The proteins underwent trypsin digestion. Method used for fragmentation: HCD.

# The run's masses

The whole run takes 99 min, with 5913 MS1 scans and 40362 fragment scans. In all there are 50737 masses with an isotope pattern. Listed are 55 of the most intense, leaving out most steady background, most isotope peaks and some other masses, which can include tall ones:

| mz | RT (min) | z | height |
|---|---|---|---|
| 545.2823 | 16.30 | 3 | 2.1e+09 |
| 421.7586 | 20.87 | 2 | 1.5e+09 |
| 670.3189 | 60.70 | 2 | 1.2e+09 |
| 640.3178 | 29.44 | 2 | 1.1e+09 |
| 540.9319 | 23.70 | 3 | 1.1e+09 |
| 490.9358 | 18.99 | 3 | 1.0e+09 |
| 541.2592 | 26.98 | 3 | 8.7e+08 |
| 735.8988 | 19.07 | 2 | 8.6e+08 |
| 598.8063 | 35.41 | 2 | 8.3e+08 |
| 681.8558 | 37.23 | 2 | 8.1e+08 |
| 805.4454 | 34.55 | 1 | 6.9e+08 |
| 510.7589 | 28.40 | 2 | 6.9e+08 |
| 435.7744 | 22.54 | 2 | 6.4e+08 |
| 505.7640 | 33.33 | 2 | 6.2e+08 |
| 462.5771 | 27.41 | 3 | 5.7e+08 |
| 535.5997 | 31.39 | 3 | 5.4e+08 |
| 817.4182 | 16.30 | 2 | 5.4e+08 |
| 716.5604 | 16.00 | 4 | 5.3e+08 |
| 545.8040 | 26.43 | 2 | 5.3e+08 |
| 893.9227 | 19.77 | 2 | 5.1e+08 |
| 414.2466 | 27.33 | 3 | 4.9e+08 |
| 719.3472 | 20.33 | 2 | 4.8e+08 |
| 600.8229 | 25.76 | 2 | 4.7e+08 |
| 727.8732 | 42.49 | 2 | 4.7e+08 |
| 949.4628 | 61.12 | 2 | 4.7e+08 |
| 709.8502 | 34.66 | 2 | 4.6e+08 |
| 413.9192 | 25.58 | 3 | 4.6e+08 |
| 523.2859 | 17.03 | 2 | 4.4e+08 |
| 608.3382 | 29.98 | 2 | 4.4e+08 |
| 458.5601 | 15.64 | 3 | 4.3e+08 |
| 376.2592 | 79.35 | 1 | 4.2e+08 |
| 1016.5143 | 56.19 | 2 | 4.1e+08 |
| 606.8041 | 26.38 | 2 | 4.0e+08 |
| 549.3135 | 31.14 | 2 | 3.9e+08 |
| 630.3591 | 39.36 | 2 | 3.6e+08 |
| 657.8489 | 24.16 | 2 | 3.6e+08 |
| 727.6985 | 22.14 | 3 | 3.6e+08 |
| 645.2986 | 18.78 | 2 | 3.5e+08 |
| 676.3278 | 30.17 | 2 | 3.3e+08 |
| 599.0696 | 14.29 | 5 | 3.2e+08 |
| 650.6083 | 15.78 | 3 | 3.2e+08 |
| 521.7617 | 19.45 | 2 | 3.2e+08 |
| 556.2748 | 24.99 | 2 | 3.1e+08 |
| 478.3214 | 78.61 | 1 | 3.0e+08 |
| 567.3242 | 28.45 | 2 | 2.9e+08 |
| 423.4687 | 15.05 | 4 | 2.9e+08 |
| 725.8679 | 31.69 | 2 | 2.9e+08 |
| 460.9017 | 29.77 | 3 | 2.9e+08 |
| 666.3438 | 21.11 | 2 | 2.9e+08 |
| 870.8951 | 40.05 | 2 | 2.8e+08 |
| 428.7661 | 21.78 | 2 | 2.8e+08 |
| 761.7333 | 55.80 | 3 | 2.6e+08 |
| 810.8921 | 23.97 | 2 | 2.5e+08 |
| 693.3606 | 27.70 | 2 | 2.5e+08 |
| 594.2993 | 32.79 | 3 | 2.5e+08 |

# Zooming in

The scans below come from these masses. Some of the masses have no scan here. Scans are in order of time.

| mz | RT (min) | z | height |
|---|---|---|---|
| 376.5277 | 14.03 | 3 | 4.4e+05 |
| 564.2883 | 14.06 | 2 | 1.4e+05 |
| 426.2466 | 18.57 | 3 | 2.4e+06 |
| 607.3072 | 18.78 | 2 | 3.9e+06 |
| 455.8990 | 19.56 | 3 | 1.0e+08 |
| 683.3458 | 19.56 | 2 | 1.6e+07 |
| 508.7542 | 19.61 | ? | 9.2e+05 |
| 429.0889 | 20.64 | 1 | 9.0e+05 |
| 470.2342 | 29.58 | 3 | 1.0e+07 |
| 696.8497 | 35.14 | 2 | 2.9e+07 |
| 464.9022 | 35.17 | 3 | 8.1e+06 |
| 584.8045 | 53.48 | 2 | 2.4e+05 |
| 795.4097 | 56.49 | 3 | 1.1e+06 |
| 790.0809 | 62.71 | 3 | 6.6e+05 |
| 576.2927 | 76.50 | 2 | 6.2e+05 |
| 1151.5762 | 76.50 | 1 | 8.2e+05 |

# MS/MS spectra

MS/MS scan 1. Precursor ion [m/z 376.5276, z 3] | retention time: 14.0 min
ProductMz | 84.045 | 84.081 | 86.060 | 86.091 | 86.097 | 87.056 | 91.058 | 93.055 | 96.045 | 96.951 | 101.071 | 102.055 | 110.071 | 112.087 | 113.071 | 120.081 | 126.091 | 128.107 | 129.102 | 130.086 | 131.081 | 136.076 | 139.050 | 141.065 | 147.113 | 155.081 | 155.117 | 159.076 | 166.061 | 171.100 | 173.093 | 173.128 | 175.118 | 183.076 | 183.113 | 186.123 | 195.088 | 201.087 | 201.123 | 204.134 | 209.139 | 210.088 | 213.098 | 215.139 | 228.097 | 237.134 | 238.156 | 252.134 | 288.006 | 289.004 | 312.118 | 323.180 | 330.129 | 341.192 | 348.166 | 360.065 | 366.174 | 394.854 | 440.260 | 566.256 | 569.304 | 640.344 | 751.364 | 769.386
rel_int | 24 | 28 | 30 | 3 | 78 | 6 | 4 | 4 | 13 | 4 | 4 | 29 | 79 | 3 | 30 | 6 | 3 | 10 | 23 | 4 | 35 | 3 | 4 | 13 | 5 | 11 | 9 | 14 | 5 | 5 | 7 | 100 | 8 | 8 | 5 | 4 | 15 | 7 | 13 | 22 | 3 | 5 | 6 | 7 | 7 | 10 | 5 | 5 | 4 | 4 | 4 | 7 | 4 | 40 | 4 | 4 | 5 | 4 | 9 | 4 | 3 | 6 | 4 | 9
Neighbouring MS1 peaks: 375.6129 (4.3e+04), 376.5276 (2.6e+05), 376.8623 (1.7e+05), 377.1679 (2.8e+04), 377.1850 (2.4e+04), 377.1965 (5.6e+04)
Likeliest peptide: GTSIEAEVHGK
Certainty: 99%
Assignments: {"147.113": "y1", "204.134": "y2", "341.192": "y3", "171.100": "y3^2", "440.260": "y4", "569.304": "y5", "640.344": "y6", "769.386": "y7", "159.076": "b2", "129.102": "y1-H2O", "130.086": "y1-NH3", "186.123": "y2-H2O", "323.180": "y3-H2O", "141.065": "b2-H2O", "228.097": "b3-H2O", "131.081": "a2", "312.118": "internal EAE-H2O", "330.129": "internal EAE", "348.166": "internal EVH-H2O", "366.174": "internal EVH", "84.045": "Imm-E-H2O", "84.081": "Imm-K-NH3", "86.097": "Imm-L/I", "102.055": "Imm-E", "110.071": "Imm-H"}

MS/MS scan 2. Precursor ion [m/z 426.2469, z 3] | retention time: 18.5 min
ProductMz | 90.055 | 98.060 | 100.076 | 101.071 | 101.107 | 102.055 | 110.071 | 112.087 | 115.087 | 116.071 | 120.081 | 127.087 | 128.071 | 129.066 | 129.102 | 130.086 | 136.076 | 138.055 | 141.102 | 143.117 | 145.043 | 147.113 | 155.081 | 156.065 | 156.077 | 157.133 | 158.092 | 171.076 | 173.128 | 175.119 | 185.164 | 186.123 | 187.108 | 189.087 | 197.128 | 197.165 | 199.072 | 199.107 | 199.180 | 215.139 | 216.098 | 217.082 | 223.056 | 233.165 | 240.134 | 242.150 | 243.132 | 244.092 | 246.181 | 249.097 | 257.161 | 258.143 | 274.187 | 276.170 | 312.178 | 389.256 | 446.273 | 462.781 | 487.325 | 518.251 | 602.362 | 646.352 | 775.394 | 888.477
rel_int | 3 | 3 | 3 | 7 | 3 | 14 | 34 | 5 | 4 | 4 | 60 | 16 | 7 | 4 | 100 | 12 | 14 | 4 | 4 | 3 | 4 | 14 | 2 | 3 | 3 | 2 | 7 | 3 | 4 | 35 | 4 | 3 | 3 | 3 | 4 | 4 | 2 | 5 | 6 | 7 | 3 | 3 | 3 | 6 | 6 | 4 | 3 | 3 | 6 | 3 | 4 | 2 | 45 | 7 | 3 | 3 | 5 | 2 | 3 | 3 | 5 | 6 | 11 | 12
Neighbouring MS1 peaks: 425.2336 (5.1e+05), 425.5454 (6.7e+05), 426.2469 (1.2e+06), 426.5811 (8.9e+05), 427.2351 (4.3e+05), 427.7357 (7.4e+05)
Likeliest peptide: IFKIEKEDVR
Certainty: 99%
Assignments: {"175.119": "y1", "274.187": "y2", "518.251": "y4", "646.352": "y5", "775.394": "y6", "888.477": "y7", "389.256": "b3", "158.092": "y1-NH3", "257.161": "y2-NH3", "186.123": "b3-H2O^2", "233.165": "a2", "101.107": "Imm-K", "102.055": "Imm-E", "112.087": "Imm-R-NH3", "120.081": "Imm-F"}

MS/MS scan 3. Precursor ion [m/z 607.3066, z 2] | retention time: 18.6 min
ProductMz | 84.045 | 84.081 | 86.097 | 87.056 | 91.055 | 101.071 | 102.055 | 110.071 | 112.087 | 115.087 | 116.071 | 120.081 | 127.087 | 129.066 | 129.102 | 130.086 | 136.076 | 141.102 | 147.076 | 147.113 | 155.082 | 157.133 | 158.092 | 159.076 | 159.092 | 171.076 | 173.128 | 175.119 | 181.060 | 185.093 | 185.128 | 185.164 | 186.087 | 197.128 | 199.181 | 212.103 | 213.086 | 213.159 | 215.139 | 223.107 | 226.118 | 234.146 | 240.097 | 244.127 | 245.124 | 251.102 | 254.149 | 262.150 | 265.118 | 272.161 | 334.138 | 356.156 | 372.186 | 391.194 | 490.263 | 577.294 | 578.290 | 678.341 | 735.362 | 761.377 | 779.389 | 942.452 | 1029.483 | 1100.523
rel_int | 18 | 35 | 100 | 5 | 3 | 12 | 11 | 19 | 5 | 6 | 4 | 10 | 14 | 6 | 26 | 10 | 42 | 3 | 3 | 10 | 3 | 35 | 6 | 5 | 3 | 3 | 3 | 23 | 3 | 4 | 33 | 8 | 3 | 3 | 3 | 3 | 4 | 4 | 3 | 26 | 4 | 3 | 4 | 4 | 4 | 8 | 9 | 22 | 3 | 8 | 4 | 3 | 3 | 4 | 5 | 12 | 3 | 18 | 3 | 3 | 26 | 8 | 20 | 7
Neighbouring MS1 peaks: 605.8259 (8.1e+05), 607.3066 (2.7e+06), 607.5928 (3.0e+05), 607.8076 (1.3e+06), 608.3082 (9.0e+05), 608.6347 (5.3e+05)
Likeliest peptide: LASYTTSVESR
Certainty: 99%
Assignments: {"175.119": "y1", "262.150": "y2", "391.194": "y3", "490.263": "y4", "577.294": "y5", "678.341": "y6", "779.389": "y7", "942.452": "y8", "1029.483": "y9", "1100.523": "y10", "185.128": "b2", "272.161": "b3", "158.092": "y1-NH3", "245.124": "y2-NH3", "761.377": "y7-H2O", "254.149": "b3-H2O", "157.133": "a2", "159.076": "internal AS", "223.107": "internal SY-CO", "251.102": "internal SY", "265.118": "internal YT", "84.045": "Imm-E-H2O", "86.097": "Imm-L/I", "102.055": "Imm-E", "112.087": "Imm-R-NH3", "136.076": "Imm-Y"}

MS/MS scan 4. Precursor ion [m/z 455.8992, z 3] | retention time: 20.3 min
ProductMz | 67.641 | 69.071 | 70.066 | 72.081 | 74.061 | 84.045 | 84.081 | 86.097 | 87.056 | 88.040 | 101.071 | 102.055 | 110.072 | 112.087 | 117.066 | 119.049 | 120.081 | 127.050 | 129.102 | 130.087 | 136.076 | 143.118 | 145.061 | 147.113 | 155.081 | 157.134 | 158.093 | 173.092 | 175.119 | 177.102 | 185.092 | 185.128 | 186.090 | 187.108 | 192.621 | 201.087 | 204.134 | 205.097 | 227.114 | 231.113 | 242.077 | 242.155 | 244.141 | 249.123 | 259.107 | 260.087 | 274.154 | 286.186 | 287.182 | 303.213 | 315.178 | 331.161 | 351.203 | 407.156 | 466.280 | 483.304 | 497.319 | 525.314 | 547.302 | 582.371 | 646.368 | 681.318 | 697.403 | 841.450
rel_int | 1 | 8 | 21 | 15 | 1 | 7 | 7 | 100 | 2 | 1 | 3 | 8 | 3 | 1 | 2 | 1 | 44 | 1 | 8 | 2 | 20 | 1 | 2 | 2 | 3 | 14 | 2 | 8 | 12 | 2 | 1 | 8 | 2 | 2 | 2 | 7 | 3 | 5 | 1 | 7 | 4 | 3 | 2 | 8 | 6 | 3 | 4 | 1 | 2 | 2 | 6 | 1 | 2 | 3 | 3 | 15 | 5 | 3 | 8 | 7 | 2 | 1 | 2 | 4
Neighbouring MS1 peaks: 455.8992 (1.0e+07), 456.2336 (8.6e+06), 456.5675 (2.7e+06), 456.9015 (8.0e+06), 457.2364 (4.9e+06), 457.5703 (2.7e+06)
Likeliest peptide: IAEFGSDVPM(ox)KR
Certainty: 90%
Assignments: {"175.119": "y1", "303.213": "y2", "547.302": "y4", "274.154": "y4^2", "646.368": "y5", "185.128": "b2", "158.093": "y1-NH3", "286.186": "y2-NH3", "483.304": "y4-CH4SO", "242.155": "y4-CH4SO^2", "582.371": "y5-CH4SO", "315.178": "y5-NH3^2", "697.403": "y6-CH4SO", "841.450": "y8-CH4SO", "157.134": "a2", "117.066": "internal GS-CO", "127.050": "internal GS-H2O", "145.061": "internal GS", "173.092": "internal AE-CO", "177.102": "internal FG-CO", "201.087": "internal AE", "205.097": "internal FG", "242.077": "internal GSD-H2O", "260.087": "internal GSD", "407.156": "internal FGSD", "70.066": "Imm-P", "72.081": "Imm-V", "84.045": "Imm-E-H2O", "84.081": "Imm-K-NH3", "86.097": "Imm-L/I", "88.040": "Imm-D", "102.055": "Imm-E", "112.087": "Imm-R-NH3", "120.081": "Imm-F"}

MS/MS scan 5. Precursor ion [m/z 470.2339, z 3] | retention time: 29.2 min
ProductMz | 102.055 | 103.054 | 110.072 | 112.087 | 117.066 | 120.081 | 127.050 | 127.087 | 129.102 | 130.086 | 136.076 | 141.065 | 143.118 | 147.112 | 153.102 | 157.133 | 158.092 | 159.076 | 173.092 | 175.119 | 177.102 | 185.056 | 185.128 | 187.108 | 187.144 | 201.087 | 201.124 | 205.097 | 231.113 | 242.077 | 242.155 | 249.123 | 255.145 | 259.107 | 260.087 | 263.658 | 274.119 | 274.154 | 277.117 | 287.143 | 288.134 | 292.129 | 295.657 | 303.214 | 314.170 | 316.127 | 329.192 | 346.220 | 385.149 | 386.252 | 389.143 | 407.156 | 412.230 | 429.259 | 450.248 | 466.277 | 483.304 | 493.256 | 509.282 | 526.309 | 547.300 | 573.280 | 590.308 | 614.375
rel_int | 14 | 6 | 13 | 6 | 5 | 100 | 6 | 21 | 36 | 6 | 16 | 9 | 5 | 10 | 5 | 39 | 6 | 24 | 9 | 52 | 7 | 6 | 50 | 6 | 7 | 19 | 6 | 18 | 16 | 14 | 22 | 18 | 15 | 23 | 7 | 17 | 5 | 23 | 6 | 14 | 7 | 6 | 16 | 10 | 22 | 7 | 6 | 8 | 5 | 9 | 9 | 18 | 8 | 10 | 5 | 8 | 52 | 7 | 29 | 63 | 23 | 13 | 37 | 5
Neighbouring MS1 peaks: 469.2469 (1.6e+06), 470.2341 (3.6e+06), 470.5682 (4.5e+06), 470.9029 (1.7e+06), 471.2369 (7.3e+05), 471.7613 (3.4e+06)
Against scan 4, this peptide measures about 43.00 Da heavier. The peaks in common include that scan's b2 and y1. Moved by the same mass, divided by the ion's charge: that scan's y2 to 346.220, y4 to 590.308, y4^2 to 295.657.
Likeliest peptide: IAEFGSDVPM(ox)K(carb)R
Certainty: 90%
Assignments: {"175.119": "y1", "346.220": "y2", "493.256": "y3", "590.308": "y4", "295.657": "y4^2", "185.128": "b2", "314.170": "b3", "158.092": "y1-NH3", "329.192": "y2-NH3", "429.259": "y3-CH4SO", "526.309": "y4-CH4SO", "573.280": "y4-NH3", "263.658": "y4-CH4SO^2", "287.143": "y4-NH3^2", "157.133": "a2", "242.077": "internal GSD-H2O", "260.087": "internal GSD", "274.119": "internal FGS-H2O", "292.129": "internal FGS", "407.156": "internal FGSD", "102.055": "Imm-E", "112.087": "Imm-R-NH3", "120.081": "Imm-F"}

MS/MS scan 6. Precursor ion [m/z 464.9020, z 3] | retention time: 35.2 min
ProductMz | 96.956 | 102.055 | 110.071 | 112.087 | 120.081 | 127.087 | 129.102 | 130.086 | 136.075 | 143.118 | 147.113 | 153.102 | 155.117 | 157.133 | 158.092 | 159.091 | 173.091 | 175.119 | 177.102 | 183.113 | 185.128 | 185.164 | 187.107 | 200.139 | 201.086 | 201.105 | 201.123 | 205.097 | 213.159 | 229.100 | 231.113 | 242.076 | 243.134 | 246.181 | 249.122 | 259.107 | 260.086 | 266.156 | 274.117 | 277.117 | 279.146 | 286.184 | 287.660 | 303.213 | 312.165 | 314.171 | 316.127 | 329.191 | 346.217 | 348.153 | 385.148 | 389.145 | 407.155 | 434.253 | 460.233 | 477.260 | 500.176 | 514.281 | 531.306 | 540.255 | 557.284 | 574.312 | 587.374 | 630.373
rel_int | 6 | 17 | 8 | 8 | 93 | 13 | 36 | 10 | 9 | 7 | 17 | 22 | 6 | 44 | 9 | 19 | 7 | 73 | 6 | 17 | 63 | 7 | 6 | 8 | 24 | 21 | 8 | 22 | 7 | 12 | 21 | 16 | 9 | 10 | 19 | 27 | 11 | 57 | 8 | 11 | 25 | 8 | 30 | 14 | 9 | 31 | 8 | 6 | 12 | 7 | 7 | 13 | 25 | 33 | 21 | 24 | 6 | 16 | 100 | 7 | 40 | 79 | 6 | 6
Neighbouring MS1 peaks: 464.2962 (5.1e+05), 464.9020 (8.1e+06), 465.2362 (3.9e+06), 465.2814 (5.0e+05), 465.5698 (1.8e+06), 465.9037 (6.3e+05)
Compared with scan 5, the neutral mass is about 16.00 Da lighter. The peaks in common include scan 5's b2, b3, y1 and y2. Moved by the same mass, divided by the ion's charge: that scan's y3 to 477.260, y4 to 574.312, y4^2 to 287.660.
Likeliest peptide: IAEFGSDVPMK(carb)R
Certainty: 90%
Assignments: {"175.119": "y1", "346.217": "y2", "477.260": "y3", "574.312": "y4", "287.660": "y4^2", "185.128": "b2", "314.171": "b3", "158.092": "y1-NH3", "329.191": "y2-NH3", "460.233": "y3-NH3", "557.284": "y4-NH3", "279.146": "y4-NH3^2", "157.133": "a2", "173.091": "internal AE-CO", "177.102": "internal FG-CO", "201.086": "internal AE", "201.105": "internal PM-CO", "205.097": "internal FG", "229.100": "internal PM", "242.076": "internal GSD-H2O", "249.122": "internal EF-CO", "259.107": "internal EF-H2O", "260.086": "internal GSD", "277.117": "internal EF", "348.153": "internal AEF", "407.155": "internal FGSD", "102.055": "Imm-E", "112.087": "Imm-R-NH3", "120.081": "Imm-F"}

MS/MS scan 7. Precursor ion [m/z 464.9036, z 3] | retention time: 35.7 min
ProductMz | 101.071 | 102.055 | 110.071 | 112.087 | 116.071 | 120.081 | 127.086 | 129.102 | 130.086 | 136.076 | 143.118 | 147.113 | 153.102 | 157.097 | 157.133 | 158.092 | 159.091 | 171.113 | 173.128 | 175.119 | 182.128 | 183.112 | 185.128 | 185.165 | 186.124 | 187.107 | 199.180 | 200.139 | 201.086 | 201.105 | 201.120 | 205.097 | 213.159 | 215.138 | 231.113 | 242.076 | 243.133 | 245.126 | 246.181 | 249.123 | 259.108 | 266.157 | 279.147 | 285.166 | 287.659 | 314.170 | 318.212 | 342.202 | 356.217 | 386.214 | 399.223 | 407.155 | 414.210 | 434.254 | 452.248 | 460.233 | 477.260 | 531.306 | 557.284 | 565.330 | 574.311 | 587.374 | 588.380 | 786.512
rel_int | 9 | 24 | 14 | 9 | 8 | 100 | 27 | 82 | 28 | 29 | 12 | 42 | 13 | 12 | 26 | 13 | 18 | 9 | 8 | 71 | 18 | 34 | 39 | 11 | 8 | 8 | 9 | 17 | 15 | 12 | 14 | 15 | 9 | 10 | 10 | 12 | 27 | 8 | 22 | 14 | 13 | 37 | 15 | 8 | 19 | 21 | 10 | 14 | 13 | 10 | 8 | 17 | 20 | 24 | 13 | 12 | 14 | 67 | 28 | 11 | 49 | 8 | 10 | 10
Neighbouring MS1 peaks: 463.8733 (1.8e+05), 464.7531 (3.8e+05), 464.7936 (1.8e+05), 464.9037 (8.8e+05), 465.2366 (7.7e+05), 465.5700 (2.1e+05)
Likeliest peptide: IAEFGSDVPMK(carb)R
Certainty: 40%
Assignments: {"175.119": "y1", "477.260": "y3", "574.311": "y4", "287.659": "y4^2", "185.128": "b2", "314.170": "b3", "158.092": "y1-NH3", "460.233": "y3-NH3", "557.284": "y4-NH3", "279.147": "y4-NH3^2", "157.133": "a2", "407.155": "internal FGSD", "102.055": "Imm-E", "112.087": "Imm-R-NH3", "120.081": "Imm-F"}

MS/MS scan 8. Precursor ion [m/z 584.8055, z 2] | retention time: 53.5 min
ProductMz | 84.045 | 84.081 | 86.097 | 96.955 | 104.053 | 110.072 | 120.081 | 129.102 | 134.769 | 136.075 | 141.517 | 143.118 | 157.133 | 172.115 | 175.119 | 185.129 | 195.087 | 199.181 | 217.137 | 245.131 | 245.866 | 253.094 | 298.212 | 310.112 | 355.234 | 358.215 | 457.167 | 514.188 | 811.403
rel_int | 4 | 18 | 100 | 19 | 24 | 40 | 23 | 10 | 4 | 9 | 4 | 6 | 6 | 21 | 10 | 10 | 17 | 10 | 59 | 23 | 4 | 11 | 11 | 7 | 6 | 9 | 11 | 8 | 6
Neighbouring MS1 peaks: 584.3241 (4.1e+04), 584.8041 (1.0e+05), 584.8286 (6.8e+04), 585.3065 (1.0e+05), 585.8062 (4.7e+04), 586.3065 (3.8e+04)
Likeliest peptide: MLLAILGHDDA
Certainty: 80%
Assignments: {"457.167": "y4", "514.188": "y5", "245.131": "b2", "358.215": "b3", "217.137": "a2", "157.133": "internal LA-CO", "185.129": "internal LA", "195.087": "internal GH", "253.094": "internal HD", "298.212": "internal LLA", "310.112": "internal GHD", "355.234": "internal AILG", "86.097": "Imm-L/I", "104.053": "Imm-M", "110.072": "Imm-H"}

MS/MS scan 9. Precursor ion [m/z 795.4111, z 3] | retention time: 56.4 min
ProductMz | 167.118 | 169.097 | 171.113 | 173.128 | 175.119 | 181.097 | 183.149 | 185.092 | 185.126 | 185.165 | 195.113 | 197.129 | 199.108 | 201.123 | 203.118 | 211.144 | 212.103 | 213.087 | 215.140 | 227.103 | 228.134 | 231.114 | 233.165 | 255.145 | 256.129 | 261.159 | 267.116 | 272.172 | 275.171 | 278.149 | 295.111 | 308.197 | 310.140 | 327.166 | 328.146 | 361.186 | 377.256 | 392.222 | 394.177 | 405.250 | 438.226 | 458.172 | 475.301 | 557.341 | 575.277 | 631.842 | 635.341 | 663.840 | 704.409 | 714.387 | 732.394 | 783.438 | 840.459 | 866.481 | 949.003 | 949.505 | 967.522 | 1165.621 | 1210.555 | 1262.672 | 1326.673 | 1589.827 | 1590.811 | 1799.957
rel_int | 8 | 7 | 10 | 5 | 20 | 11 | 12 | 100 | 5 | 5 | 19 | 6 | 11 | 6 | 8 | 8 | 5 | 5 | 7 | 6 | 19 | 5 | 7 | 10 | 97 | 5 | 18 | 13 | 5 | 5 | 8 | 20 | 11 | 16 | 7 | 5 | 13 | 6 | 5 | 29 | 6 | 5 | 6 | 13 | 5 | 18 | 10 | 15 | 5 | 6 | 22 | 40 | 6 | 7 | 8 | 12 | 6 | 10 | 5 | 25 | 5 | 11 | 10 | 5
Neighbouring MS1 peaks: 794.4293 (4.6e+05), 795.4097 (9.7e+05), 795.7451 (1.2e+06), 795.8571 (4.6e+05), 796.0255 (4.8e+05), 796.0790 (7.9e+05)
Likeliest peptide: (ac)-AAAAPPPLPTEPPTTM(ox)PETALPR
Certainty: 90%
Assignments: {"175.119": "y1", "272.172": "y2", "557.341": "y5", "783.438": "y7", "392.222": "y7^2", "1326.673": "y12", "663.840": "y12^2", "185.092": "b2", "256.129": "b3", "327.166": "b4", "255.145": "y2-NH3", "967.522": "y9-CH4SO", "1165.621": "y11-CH4SO", "1262.672": "y12-CH4SO", "631.842": "y12-CH4SO^2", "1589.827": "y15-CH4SO", "1799.957": "y17-CH4SO", "228.134": "a3", "167.118": "internal PP-CO", "169.097": "internal AP", "171.113": "internal PT-CO", "181.097": "internal PT-H2O", "183.149": "internal PL-CO", "185.126": "internal AL", "195.113": "internal PP", "199.108": "internal PT", "211.144": "internal PL", "227.103": "internal EP", "308.197": "internal PPL", "405.250": "internal PPPL", "635.341": "internal PPLPTE"}

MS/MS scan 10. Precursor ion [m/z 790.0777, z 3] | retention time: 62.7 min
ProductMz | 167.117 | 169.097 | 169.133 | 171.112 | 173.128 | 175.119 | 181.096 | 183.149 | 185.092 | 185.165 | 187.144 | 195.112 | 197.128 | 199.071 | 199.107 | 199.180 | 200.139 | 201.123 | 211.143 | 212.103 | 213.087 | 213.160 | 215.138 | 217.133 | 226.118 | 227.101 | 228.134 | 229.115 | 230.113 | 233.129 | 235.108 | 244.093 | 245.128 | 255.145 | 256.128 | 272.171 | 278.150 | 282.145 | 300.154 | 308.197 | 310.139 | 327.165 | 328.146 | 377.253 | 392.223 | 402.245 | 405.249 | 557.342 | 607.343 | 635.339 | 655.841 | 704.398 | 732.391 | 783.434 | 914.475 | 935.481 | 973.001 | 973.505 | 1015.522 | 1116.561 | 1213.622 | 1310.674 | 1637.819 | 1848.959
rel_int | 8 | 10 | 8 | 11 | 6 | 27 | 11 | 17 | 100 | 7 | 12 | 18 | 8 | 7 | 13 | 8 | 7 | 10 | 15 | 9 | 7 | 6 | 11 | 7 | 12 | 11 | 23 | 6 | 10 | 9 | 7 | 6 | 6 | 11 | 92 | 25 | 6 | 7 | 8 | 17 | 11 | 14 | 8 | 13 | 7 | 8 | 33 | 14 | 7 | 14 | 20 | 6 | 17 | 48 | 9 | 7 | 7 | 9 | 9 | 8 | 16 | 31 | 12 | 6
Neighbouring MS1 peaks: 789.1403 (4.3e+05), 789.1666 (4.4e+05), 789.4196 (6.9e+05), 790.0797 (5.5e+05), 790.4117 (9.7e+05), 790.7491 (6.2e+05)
Compared with scan 9, the neutral mass is about 16.00 Da lighter. Recurring here: scan 9's b2, b3, b4, y1, y2, y5, y7 and y7^2. Moved by the same mass, divided by the ion's charge: scan 9's y12 to 1310.674, y12^2 to 655.841.
Likeliest peptide: (ac)-AAAAPPPLPTEPPTTMPETALPR
Certainty: 99%
Assignments: {"175.119": "y1", "272.171": "y2", "557.342": "y5", "783.434": "y7", "392.223": "y7^2", "914.475": "y8", "1015.522": "y9", "1116.561": "y10", "1213.622": "y11", "1310.674": "y12", "655.841": "y12^2", "1637.819": "y15", "973.001": "y18^2", "185.092": "b2", "256.128": "b3", "327.165": "b4", "255.145": "y2-NH3", "228.134": "a3", "167.117": "internal PP-CO", "169.097": "internal AP", "171.112": "internal PT-CO", "181.096": "internal PT-H2O", "183.149": "internal PL-CO", "195.112": "internal PP", "199.107": "internal PT", "211.143": "internal PL", "227.101": "internal EP", "282.145": "internal PTT-H2O", "300.154": "internal PTT", "308.197": "internal PPL", "405.249": "internal PPPL", "635.339": "internal PPLPTE", "973.505": "y18^2 isotope"}

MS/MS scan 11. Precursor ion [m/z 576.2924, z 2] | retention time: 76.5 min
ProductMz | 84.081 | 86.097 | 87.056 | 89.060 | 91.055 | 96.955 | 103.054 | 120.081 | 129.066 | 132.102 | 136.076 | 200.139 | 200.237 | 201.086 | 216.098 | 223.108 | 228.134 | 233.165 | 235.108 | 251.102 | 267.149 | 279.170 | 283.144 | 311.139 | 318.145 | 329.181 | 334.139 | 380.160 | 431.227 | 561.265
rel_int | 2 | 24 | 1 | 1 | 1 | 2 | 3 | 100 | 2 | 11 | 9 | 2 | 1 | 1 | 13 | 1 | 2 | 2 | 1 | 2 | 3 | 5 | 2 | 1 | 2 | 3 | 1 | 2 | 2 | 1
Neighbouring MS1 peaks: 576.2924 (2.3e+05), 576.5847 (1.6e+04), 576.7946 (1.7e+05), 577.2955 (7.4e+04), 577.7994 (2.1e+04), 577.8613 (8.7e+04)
Likeliest peptide: TNIFSYFFL
Certainty: 90%
Assignments: {"132.102": "y1", "279.170": "y2", "216.098": "b2", "329.181": "b3", "200.139": "internal NI-CO", "223.108": "internal SY-CO", "228.134": "internal NI", "235.108": "internal FS", "251.102": "internal SY", "283.144": "internal YF-CO", "311.139": "internal YF", "86.097": "Imm-L/I", "87.056": "Imm-N", "120.081": "Imm-F", "136.076": "Imm-Y"}

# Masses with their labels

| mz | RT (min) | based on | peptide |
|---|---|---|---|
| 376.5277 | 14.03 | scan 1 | GTSIEAEVHGK |
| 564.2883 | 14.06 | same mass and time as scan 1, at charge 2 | GTSIEAEVHGK |
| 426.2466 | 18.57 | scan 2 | IFKIEKEDVR |
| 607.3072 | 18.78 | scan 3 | LASYTTSVESR |
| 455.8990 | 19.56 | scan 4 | IAEFGSDVPM(ox)KR |
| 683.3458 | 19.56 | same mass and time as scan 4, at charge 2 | IAEFGSDVPM(ox)KR |
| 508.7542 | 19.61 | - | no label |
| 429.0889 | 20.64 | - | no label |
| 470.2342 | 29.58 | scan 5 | IAEFGSDVPM(ox)K(carb)R |
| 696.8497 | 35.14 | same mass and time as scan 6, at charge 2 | IAEFGSDVPMK(carb)R |
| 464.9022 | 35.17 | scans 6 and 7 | IAEFGSDVPMK(carb)R |
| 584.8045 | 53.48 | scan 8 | MLLAILGHDDA (uncertain) |
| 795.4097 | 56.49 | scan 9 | (ac)-AAAAPPPLPTEPPTTM(ox)PETALPR |
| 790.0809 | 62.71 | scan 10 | (ac)-AAAAPPPLPTEPPTTMPETALPR |
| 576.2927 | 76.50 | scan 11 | TNIFSYFFL |
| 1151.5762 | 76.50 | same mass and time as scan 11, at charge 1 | TNIFSYFFL |